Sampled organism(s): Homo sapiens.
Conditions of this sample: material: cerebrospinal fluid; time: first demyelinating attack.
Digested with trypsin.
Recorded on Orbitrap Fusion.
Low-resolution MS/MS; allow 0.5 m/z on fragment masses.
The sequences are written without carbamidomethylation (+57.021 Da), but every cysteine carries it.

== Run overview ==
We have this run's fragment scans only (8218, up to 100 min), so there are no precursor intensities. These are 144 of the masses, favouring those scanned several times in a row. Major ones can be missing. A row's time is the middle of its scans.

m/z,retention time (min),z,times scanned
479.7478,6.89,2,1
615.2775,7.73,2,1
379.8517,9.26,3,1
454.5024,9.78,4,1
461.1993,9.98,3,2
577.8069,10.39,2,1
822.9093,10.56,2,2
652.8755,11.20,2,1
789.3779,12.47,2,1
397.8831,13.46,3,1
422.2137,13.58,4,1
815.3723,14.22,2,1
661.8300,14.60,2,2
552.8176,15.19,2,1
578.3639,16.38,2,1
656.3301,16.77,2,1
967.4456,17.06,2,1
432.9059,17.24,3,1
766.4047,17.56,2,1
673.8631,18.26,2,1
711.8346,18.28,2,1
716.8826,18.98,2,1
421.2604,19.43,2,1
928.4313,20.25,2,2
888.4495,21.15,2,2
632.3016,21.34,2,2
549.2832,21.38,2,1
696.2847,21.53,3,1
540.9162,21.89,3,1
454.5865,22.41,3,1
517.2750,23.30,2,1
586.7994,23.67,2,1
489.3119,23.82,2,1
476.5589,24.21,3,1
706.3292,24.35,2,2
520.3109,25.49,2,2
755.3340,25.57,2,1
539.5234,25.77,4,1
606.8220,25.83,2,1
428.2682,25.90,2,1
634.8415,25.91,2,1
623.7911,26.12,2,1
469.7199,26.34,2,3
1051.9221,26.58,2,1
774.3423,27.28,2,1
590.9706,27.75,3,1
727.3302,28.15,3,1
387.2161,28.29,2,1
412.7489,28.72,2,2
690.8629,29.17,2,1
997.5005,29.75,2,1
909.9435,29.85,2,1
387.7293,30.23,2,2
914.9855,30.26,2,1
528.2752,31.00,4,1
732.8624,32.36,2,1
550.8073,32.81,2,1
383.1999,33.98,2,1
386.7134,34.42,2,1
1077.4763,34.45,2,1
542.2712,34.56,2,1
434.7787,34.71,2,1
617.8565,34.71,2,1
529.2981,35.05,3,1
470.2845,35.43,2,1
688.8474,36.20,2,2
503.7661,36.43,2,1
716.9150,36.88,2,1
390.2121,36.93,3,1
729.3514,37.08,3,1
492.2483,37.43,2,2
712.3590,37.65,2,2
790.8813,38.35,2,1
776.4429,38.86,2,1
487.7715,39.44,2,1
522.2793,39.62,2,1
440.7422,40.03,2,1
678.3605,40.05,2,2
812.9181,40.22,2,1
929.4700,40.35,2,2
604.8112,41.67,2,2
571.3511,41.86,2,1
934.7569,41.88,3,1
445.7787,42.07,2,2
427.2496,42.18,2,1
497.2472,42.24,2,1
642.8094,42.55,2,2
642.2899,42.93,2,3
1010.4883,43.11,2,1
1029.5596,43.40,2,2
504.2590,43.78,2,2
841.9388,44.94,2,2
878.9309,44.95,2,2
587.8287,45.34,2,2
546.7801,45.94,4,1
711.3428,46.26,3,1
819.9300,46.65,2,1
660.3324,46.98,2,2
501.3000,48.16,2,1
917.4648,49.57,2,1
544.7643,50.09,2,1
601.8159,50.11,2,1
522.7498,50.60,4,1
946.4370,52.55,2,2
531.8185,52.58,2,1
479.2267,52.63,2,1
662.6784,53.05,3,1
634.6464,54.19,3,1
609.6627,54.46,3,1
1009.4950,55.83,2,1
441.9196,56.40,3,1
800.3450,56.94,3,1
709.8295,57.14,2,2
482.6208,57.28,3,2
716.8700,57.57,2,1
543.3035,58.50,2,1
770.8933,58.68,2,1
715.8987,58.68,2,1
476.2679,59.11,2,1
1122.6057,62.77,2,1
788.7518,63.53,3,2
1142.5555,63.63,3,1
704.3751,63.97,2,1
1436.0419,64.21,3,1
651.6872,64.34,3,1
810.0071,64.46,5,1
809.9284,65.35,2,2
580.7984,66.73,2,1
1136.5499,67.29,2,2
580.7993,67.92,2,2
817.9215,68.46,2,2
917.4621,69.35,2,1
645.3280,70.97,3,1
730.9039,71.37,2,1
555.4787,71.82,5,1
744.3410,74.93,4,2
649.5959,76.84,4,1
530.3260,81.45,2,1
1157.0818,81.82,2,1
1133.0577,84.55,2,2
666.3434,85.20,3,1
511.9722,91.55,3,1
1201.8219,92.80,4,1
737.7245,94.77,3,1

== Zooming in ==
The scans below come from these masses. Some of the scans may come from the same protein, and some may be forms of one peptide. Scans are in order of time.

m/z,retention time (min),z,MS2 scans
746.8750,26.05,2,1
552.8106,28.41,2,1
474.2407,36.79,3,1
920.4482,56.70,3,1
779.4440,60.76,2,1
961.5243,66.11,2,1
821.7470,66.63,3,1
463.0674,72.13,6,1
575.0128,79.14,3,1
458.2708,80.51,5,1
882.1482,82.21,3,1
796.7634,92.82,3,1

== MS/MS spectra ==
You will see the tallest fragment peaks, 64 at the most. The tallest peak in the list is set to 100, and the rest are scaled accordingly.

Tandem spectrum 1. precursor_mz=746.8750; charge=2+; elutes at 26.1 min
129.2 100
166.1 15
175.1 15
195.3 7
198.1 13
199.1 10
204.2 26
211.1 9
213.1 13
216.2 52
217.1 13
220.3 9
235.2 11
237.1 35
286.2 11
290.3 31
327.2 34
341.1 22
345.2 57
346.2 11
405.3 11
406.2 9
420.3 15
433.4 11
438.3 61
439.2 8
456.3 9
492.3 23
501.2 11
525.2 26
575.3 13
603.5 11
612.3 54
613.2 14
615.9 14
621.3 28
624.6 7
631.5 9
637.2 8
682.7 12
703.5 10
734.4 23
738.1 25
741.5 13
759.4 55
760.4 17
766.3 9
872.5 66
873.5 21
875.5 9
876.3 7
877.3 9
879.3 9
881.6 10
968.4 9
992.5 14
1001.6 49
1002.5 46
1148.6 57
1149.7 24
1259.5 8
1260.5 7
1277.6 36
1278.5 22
Matched peaks: 198.1 is b2-H2O | 204.2 is y2 | 216.2 is b2 | 327.2 is b3-H2O | 341.1 is y3 | 345.2 is b3 | 420.3 is y4-H2O | 438.3 is y4 | 439.2 is y4 M+1 | 492.3 is b4 | 501.2 is y9^2 | 525.2 is y5 | 612.3 is y6 | 613.2 is y6 M+1 | 621.3 is b5 | 703.5 is y12^2 | 734.4 is b6 | 738.1 is prec-H2O^2 | 759.4 is y7 | 760.4 is y7 M+1 | 872.5 is y8 | 873.5 is y8 M+1 | 881.6 is b7 | 968.4 is b8 | 1001.6 is y9 | 1148.6 is y10 | 1149.7 is y10 M+1 | 1259.5 is y11-H2O | 1260.5 is y11-H2O M+1 | 1277.6 is y11 | 1278.5 is y11 M+1
Rank 1: SKEFQ(+0.98)LFSSPHGK, very strong

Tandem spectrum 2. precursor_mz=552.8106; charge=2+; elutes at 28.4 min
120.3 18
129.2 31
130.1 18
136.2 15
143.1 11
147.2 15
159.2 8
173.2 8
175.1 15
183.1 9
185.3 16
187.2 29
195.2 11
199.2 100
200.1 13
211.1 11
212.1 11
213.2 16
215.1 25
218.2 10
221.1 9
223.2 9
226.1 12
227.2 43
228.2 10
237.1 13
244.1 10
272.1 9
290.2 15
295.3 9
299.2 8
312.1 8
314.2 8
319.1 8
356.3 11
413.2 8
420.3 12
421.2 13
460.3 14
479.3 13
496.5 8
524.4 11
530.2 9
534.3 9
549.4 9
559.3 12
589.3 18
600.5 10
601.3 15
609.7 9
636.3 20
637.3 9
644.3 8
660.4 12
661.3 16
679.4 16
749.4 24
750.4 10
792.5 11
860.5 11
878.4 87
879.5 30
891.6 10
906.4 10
Matched peaks: 129.2 is y1-H2O | 147.2 is y1 | 199.2 is a2 | 218.2 is y2 | 227.2 is b2 | 319.1 is y3 or y6^2 | 356.3 is b3 | 420.3 is y4 | 496.5 is y9^2 | 549.4 is y5 | 636.3 is y6 | 637.3 is y6 M+1 | 749.4 is y7 | 750.4 is y7 M+1 | 878.4 is y8 | 879.5 is y8 M+1
Rank 1: IIELSQ(+0.98)TTAK, strong

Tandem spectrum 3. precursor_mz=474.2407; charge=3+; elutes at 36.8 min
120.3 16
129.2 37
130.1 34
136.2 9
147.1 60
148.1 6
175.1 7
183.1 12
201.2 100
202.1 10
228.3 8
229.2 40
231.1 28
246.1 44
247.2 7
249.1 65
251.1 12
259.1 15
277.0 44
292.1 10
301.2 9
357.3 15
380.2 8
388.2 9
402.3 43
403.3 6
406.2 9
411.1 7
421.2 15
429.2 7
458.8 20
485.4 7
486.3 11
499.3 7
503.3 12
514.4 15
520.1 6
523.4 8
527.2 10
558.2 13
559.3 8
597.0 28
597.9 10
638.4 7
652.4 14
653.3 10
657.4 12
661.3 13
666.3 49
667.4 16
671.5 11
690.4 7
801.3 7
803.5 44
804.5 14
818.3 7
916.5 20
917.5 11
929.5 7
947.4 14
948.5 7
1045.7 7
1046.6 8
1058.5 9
Matched peaks: 129.2 is y1-H2O | 136.2 is immonium Y | 147.1 is y1 | 201.2 is a2 | 229.2 is b2 | 246.1 is y2 | 357.3 is y3-H2O | 402.3 is y6^2 | 458.8 is y7^2 | 485.4 is y4-H2O | 486.3 is y4-NH3 | 503.3 is y4 | 514.4 is y8-H2O^2 | 523.4 is y8^2 | 597.0 is y9^2 | 652.4 is y10-H2O^2 | 661.3 is y10^2 | 666.3 is y5 | 667.4 is y5 M+1 | 803.5 is y6 | 804.5 is y6 M+1 | 916.5 is y7 | 917.5 is y7 M+1 | 1045.7 is y8 | 1046.6 is b8
Rank 1: VQ(+0.98)FELHYQEVK, very strong

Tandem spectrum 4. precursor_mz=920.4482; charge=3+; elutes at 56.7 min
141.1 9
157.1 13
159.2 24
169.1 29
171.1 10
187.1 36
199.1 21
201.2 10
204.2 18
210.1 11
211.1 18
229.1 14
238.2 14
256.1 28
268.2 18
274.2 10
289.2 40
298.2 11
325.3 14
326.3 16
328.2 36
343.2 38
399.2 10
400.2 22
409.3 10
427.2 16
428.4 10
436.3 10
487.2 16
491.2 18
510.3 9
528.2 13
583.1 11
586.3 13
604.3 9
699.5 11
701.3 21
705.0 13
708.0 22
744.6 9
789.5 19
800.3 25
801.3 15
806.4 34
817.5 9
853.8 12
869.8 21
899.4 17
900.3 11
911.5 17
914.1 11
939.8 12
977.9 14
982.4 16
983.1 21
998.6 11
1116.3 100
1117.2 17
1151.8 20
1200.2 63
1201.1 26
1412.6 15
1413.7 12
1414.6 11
Matched peaks: 157.1 is y1-H2O | 169.1 is b2-H2O | 187.1 is b2 | 256.1 is b3-H2O | 274.2 is b3 | 289.2 is y2 | 343.2 is b4-H2O | 491.2 is y4 | 586.3 is y5-H2O | 604.3 is y5 | 708.0 is y12^2 | 744.6 is y19^3 | 789.5 is y13^2 or y7-NH3 | 806.4 is y7 | 977.9 is b18^2 | 982.4 is y16^2 | 1116.3 is y19^2 | 1151.8 is y20^2 | 1200.2 is y21^2
Rank 1: VSSSPAPAVSWLYHNEEVTTISDNR, very strong

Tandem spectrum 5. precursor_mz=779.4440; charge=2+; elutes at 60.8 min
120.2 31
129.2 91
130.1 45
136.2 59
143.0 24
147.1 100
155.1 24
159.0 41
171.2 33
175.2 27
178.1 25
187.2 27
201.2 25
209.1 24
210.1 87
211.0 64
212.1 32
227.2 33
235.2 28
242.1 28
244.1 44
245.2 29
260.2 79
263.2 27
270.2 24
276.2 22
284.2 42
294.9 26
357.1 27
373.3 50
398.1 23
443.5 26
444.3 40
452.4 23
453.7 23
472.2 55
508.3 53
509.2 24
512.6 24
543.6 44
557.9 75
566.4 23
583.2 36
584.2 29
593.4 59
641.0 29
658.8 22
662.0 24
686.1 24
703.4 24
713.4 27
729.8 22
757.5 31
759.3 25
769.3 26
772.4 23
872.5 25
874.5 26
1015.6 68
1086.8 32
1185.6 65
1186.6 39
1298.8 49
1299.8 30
Matched peaks: 129.2 is y1-H2O | 147.1 is y1 | 227.2 is b2-NH3 | 242.1 is y2-H2O | 244.1 is b2 | 260.2 is y2 | 357.1 is b3 | 373.3 is y3 | 444.3 is y4 | 472.2 is b4 | 508.3 is b9^2 | 543.6 is y5 or y10^2 | 557.9 is b10^2 | 593.4 is b11^2 | 757.5 is b7 | 872.5 is y8 | 1015.6 is b9 | 1086.8 is y10 | 1185.6 is b11 | 1186.6 is b11 M+1 | 1298.8 is b12 | 1299.8 is b12 M+1
Rank 1: SRLDTLAQ(+0.98)EVALLK, very strong

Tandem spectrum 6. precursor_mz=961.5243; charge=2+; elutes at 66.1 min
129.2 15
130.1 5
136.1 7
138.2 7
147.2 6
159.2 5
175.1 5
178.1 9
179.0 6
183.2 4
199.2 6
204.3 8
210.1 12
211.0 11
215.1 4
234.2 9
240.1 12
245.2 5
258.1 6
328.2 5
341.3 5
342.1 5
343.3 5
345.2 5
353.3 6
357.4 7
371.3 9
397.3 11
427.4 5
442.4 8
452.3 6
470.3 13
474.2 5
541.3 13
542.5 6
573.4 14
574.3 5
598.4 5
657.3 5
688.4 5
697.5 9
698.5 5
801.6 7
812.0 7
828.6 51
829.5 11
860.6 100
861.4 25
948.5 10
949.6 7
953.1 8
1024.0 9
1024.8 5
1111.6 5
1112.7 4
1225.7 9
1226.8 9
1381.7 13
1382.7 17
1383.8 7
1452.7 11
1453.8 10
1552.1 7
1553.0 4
Matched peaks: 136.1 is immonium Y | 175.1 is y1 | 215.1 is y2-NH3 | 240.1 is b2-H2O | 258.1 is b2 | 328.2 is y3-NH3 | 345.2 is y3 | 353.3 is b3-H2O | 371.3 is b3 | 397.3 is b8-H2O^2 | 442.4 is a4 | 452.3 is b4-H2O | 470.3 is b4 | 474.2 is y4 | 541.3 is b5 | 542.5 is b5 M+1 | 573.4 is y5 | 574.3 is y5 M+1 | 598.4 is b6 | 688.4 is y6 | 697.5 is b7 | 698.5 is b7 M+1 | 801.6 is y7 | 948.5 is y8 | 949.6 is y8 M+1 | 1111.6 is y9 | 1112.7 is y9 M+1 | 1225.7 is y10 | 1226.8 is y10 M+1 | 1381.7 is y12 | 1452.7 is y13 | 1453.8 is y13 M+1
Rank 1: KQ(+0.98)IVAGVNYFLDVELGR, very strong

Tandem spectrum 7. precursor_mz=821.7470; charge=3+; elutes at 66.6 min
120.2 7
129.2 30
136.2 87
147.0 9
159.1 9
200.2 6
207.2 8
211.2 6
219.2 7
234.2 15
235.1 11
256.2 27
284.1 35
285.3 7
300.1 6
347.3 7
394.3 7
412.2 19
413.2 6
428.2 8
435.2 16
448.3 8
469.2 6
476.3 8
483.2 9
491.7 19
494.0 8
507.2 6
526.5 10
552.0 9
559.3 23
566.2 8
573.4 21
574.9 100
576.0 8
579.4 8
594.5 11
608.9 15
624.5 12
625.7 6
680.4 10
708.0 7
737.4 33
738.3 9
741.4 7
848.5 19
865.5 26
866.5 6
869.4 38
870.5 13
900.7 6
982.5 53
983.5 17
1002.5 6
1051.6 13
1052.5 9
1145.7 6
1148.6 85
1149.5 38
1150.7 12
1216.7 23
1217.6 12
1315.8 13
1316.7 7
Matched peaks: 120.2 is immonium F | 129.2 is y1-H2O | 136.2 is immonium Y | 147.0 is y1 | 159.1 is immonium W | 200.2 is b2 | 234.2 is y2 | 435.2 is b7^2 | 448.3 is y4 | 491.7 is b8^2 | 507.2 is b4 | 526.5 is y9^2 | 573.4 is b9^2 | 574.9 is y10^2 | 579.4 is y5 | 608.9 is b10^2 | 624.5 is y11^2 | 680.4 is y6 | 737.4 is y7 | 738.3 is y7 M+1 | 741.4 is b6 | 848.5 is y8-NH3 | 865.5 is y8 | 866.5 is y8 M+1 | 869.4 is b7 | 870.5 is b7 M+1 | 982.5 is b8 | 983.5 is b8 M+1 | 1051.6 is y9 | 1052.5 is y9 M+1 | 1145.7 is b9 | 1148.6 is y10 | 1149.5 is y10 M+1 | 1216.7 is b10 | 1217.6 is b10 M+1 | 1315.8 is b11 | 1316.7 is b11 M+1
Rank 1: KAFCSFQIYAVPWQGTMTLSK, very strong

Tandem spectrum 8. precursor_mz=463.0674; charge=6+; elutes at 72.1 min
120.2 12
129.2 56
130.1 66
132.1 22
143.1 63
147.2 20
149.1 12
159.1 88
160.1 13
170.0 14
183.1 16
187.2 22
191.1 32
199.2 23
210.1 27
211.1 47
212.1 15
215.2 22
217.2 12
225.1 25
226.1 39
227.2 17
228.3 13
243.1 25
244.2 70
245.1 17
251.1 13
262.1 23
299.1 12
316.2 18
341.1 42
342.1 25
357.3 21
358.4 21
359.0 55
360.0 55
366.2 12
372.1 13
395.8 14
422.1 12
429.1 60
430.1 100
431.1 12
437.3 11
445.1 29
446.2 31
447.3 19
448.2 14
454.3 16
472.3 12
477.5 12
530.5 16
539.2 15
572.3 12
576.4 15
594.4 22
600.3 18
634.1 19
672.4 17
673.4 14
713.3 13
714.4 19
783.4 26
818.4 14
Matched peaks: 120.2 is immonium F | 129.2 is y1-H2O | 147.2 is y1 | 159.1 is immonium W | 191.1 is a2 | 262.1 is y2 | 572.3 is b6-H2O | 594.4 is y5 | 714.4 is y6-NH3 | 818.4 is b8
Rank 1: SMGGKEDLIWELLNQAQEHFGKDK, strong

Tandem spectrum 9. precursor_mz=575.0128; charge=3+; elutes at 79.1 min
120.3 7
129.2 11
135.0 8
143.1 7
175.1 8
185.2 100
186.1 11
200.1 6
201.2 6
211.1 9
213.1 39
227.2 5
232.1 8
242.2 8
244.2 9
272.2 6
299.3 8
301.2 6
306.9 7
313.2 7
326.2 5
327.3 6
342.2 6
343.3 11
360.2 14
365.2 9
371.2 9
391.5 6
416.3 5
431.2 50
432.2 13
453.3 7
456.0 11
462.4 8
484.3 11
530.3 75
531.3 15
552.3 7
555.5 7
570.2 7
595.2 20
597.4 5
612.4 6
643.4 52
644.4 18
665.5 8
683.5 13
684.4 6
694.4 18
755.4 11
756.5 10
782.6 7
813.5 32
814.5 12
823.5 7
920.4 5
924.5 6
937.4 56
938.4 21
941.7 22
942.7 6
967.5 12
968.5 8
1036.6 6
Matched peaks: 175.1 is y1 | 185.2 is a2 | 213.1 is b2 | 232.1 is y2 | 272.2 is a3 | 343.3 is a4 or y3-NH3 | 360.2 is y3 | 371.2 is b4 | 431.2 is y4 | 432.2 is y4 M+1 | 456.0 is b9^2 | 484.3 is b5 or b10^2 | 530.3 is y5 | 531.3 is y5 M+1 | 595.2 is b6-NH3 | 597.4 is b12^2 | 612.4 is b6 | 643.4 is y6 | 644.4 is y6 M+1 | 665.5 is b7-H2O | 683.5 is b7 | 684.4 is b7 M+1 | 782.6 is b8 | 813.5 is y8 | 814.5 is y8 M+1 | 924.5 is y9-NH3 | 941.7 is y9 | 942.7 is y9 M+1 | 967.5 is b10 | 968.5 is b10 M+1
Rank 1: VLSALQAVQGLLVAQGR, very strong

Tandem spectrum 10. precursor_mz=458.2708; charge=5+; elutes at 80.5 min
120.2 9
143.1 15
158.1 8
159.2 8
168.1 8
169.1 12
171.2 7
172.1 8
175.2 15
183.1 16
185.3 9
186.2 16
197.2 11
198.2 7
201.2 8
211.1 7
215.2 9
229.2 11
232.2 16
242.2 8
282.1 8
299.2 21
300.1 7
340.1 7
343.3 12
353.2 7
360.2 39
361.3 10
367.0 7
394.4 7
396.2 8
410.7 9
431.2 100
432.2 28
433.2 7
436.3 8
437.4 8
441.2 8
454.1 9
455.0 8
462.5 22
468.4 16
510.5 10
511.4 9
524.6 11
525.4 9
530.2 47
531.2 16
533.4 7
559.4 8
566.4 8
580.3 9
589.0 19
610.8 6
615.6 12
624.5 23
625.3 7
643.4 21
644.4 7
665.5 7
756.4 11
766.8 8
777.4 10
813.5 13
Against scan 9, the neutral mass is about 564.30 Da heavier. The peaks in common include that scan's y1, y2, y3, y4, y5, y6 and y8. Moved by the same mass: that scan's b2 to 777.4 (b7 here).
Matched peaks: 158.1 is y1-NH3 | 175.2 is y1 | 201.2 is a2 | 211.1 is b2-H2O | 229.2 is b2 | 232.2 is y2 | 282.1 is b3-H2O | 360.2 is y3 | 361.3 is y3 M+1 | 431.2 is y4 | 432.2 is y4 M+1 | 437.4 is b4 | 468.4 is b9^2 | 530.2 is y5 | 531.2 is y5 M+1 | 589.0 is b11^2 | 624.5 is b12^2 | 643.4 is y6 | 644.4 is y6 M+1 | 756.4 is y7 or y15^2 | 766.8 is b15^2 | 777.4 is b7 | 813.5 is y8
Rank 1: LDAHKVLSALQAVQGLLVAQGR, very strong

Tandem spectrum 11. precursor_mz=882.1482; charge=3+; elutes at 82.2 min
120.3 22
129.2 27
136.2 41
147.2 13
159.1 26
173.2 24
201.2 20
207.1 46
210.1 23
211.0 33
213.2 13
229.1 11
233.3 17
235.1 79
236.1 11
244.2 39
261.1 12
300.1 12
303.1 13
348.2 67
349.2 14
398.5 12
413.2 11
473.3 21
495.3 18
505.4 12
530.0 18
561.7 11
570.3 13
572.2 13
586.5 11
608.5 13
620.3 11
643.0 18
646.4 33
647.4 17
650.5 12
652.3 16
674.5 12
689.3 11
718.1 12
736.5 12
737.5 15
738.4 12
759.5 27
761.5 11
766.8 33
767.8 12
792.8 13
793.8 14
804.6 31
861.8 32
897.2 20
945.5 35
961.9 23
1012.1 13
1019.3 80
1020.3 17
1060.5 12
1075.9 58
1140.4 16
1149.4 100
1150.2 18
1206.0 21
Matched peaks: 120.3 is immonium F | 129.2 is y1-H2O | 136.2 is immonium Y | 147.2 is y1 | 159.1 is immonium W | 207.1 is a2 | 235.1 is b2 | 348.2 is b3 | 473.3 is y7^2 | 495.3 is b4 | 530.0 is y8^2 | 586.5 is y9^2 | 608.5 is b5 | 646.4 is y5 | 647.4 is y5 M+1 | 736.5 is y12^2 | 737.5 is b13^2 | 759.5 is y6 | 766.8 is y19^3 | 804.6 is y20^3 | 861.8 is y14^2 | 897.2 is y15^2 | 945.5 is y7 | 1019.3 is y17^2 | 1060.5 is b9 | 1075.9 is y18^2 | 1149.4 is y19^2 | 1206.0 is y20^2
Rank 1: AYIFIDEAHITQALIWLSQRQK, very strong

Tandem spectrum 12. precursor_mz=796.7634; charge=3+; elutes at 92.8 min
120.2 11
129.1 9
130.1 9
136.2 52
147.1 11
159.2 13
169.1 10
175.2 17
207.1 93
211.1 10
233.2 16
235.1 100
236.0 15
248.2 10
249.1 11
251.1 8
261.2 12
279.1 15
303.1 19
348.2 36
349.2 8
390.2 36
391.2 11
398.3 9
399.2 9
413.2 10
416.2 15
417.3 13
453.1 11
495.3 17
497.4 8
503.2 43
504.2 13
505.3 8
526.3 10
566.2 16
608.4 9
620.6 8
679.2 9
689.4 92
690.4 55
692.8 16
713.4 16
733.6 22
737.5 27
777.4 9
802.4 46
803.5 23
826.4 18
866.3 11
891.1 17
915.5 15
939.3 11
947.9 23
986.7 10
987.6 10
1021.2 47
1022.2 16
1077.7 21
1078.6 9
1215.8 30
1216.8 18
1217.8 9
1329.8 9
Against scan 11, the neutral mass is about 256.15 Da lighter. The peaks in common include scan 11's b2, b3, b4 and b13^2. Moved by the same mass, divided by the ion's charge: that scan's y5 to 390.2 (y3 here), y6 to 503.2 (y4 here), y7 to 689.4 (y5 here), y14^2 to 733.6 (y12^2 here), y17^2 to 891.1 (y15^2 here).
Matched peaks: 120.2 is immonium F | 136.2 is immonium Y | 159.2 is immonium W | 175.2 is y1 | 207.1 is a2 | 235.1 is b2 | 303.1 is y2 | 348.2 is b3 | 390.2 is y3 | 391.2 is y3 M+1 | 495.3 is b4 | 503.2 is y4 | 504.2 is y4 M+1 | 608.4 is y10^2 or b5 | 689.4 is y5 | 692.8 is b12-H2O^2 | 733.6 is y12^2 | 737.5 is b13^2 | 802.4 is y6 | 803.5 is y6 M+1 | 891.1 is y15^2 | 915.5 is y7 | 947.9 is y16^2 | 986.7 is y8 | 1021.2 is y17^2 | 1077.7 is y18^2 | 1215.8 is y10 | 1216.8 is y10 M+1
Rank 1: AYIFIDEAHITQALIWLSQR, very strong

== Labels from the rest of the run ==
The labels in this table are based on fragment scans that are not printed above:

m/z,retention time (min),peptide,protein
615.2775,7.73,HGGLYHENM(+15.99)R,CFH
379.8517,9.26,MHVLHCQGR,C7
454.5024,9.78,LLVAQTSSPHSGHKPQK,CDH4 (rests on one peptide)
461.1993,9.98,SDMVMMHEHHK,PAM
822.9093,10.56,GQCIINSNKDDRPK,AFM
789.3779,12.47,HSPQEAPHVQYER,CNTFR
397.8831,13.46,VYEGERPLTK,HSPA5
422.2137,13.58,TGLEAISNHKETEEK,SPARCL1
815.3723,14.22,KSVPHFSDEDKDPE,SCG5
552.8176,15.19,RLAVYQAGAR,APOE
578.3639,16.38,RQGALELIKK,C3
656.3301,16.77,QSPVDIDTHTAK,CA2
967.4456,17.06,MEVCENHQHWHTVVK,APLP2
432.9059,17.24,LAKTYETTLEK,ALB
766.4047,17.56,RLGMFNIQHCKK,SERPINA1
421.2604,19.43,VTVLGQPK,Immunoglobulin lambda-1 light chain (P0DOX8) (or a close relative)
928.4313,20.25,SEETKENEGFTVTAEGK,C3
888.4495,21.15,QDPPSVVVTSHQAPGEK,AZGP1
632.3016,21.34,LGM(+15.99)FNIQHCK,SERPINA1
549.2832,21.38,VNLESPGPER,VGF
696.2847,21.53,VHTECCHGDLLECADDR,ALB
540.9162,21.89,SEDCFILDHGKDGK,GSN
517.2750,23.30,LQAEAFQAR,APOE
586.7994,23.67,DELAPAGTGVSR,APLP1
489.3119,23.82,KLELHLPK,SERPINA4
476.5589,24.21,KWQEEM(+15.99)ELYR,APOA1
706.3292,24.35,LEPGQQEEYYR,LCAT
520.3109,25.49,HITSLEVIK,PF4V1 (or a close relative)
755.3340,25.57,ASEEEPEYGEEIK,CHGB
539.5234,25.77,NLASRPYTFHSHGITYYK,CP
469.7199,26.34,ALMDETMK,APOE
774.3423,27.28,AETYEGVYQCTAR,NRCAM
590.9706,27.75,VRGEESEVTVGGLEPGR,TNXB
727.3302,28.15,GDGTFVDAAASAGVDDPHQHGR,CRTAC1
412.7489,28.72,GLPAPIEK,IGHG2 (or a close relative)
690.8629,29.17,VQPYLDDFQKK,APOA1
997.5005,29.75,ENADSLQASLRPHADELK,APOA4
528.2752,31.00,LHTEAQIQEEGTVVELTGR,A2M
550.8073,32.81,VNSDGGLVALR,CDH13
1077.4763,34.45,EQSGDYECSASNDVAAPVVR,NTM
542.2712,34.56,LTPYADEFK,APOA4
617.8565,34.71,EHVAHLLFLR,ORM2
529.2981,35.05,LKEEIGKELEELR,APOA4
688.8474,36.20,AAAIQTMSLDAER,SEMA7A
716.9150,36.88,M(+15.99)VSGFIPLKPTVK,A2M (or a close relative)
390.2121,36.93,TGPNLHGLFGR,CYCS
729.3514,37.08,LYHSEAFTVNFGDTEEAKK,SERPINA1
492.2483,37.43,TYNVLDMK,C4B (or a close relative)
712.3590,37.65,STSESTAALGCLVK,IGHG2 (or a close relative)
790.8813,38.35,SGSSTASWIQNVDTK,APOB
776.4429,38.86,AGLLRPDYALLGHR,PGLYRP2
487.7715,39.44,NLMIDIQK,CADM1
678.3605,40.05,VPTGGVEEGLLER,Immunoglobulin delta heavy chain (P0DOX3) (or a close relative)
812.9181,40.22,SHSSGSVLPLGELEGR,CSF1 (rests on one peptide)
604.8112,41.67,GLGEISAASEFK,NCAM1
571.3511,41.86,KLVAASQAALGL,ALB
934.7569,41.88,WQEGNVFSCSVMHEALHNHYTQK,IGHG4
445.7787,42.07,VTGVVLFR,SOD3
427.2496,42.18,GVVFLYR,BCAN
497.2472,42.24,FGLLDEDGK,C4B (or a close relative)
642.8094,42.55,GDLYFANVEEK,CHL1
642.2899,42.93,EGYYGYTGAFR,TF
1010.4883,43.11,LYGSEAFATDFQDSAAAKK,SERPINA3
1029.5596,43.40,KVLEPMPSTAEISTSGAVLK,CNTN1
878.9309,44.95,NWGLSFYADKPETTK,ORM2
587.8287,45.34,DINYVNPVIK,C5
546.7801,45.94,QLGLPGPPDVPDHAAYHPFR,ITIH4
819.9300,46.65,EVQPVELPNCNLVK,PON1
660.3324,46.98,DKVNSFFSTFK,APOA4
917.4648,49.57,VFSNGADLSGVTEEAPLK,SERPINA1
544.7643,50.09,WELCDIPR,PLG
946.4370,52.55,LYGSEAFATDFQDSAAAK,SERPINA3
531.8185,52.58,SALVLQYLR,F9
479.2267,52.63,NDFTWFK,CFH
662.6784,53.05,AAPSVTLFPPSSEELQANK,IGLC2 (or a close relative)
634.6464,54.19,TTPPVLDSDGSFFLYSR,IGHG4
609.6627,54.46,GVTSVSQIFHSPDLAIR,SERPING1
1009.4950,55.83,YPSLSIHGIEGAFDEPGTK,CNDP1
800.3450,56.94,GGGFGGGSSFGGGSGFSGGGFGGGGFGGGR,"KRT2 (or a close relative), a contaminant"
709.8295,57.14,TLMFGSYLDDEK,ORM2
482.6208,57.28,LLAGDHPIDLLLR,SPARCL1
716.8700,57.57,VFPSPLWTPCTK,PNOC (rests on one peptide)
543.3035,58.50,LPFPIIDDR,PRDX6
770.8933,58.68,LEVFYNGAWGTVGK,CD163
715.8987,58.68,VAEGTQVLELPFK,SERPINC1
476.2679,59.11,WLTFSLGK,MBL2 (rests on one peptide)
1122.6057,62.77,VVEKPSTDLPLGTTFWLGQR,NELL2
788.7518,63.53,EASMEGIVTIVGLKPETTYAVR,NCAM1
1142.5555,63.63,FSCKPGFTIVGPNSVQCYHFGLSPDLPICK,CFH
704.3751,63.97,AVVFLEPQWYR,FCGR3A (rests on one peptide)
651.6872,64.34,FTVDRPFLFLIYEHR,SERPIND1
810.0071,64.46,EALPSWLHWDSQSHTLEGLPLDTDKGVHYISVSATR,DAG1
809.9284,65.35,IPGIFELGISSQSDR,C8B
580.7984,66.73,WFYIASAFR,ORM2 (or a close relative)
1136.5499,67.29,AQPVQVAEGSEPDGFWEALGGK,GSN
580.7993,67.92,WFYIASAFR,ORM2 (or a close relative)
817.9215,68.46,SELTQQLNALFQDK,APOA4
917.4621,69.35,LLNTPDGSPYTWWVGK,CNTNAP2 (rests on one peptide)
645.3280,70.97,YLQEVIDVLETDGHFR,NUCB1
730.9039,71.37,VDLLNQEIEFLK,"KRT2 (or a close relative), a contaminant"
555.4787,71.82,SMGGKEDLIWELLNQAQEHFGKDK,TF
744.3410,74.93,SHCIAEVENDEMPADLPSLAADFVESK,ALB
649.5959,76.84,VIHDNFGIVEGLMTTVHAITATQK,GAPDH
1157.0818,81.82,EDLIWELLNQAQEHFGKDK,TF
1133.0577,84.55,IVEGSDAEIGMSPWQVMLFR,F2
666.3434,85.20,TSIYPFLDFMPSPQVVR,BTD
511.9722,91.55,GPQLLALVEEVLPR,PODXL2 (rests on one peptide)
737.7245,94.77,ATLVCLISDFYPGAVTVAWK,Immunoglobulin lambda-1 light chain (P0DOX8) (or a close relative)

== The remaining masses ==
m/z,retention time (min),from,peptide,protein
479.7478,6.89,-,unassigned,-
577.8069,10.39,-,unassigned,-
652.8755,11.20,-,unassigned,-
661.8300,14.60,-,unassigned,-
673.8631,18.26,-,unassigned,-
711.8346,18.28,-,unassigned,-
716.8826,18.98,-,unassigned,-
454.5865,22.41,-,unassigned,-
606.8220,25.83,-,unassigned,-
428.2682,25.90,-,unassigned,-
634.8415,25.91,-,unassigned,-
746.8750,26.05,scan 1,SKEFQ(+0.98)LFSSPHGK,TF
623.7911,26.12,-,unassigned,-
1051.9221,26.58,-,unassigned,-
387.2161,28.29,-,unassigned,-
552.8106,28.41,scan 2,IIELSQ(+0.98)TTAK,NCAM2
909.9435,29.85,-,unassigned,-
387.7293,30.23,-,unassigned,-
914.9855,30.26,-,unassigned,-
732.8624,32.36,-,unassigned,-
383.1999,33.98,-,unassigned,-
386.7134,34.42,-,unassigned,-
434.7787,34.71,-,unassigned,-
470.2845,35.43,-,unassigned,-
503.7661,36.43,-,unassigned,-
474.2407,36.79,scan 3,VQ(+0.98)FELHYQEVK,ITIH2
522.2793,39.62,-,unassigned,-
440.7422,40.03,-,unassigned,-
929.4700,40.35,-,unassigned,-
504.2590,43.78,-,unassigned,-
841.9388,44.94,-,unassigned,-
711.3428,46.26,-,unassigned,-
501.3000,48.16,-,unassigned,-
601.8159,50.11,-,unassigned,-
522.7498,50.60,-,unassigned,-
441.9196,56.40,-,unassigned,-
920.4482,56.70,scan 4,VSSSPAPAVSWLYHNEEVTTISDNR,NCAM2
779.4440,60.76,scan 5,SRLDTLAQ(+0.98)EVALLK,CLEC3B
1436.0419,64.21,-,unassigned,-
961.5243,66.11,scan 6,KQ(+0.98)IVAGVNYFLDVELGR,CST3
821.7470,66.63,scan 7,KAFCSFQIYAVPWQGTMTLSK,CST3
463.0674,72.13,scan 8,SMGGKEDLIWELLNQAQEHFGKDK,TF
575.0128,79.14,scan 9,VLSALQAVQGLLVAQGR,AGT
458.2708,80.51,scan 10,LDAHKVLSALQAVQGLLVAQGR,AGT
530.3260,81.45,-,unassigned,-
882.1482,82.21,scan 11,AYIFIDEAHITQALIWLSQRQK,A2M
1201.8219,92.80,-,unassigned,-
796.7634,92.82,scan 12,AYIFIDEAHITQALIWLSQR,A2M

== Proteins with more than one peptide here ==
- Scans 1 and 8: 2 peptides of Serotransferrin (TF, P02787). These scans cover residues 274-310 of its 698 residues.
- Scans 2 and 4: 2 peptides of Neural cell adhesion molecule 2 (NCAM2, O15394). These scans cover residues 138-162 and 504-513 of its 837 residues.
- Scans 6 and 7: 2 peptides of Cystatin-C (CST3, P01034). These scans cover residues 80-96 and 120-140 of its 146 residues.
- Scans 9 and 10: 2 peptides of Angiotensinogen (AGT, P01019). These scans cover residues 166-187 of its 476 residues.
- Scans 11 and 12: 2 peptides of Alpha-2-macroglobulin (A2M, P01023). These scans cover residues 1054-1075 of its 1474 residues.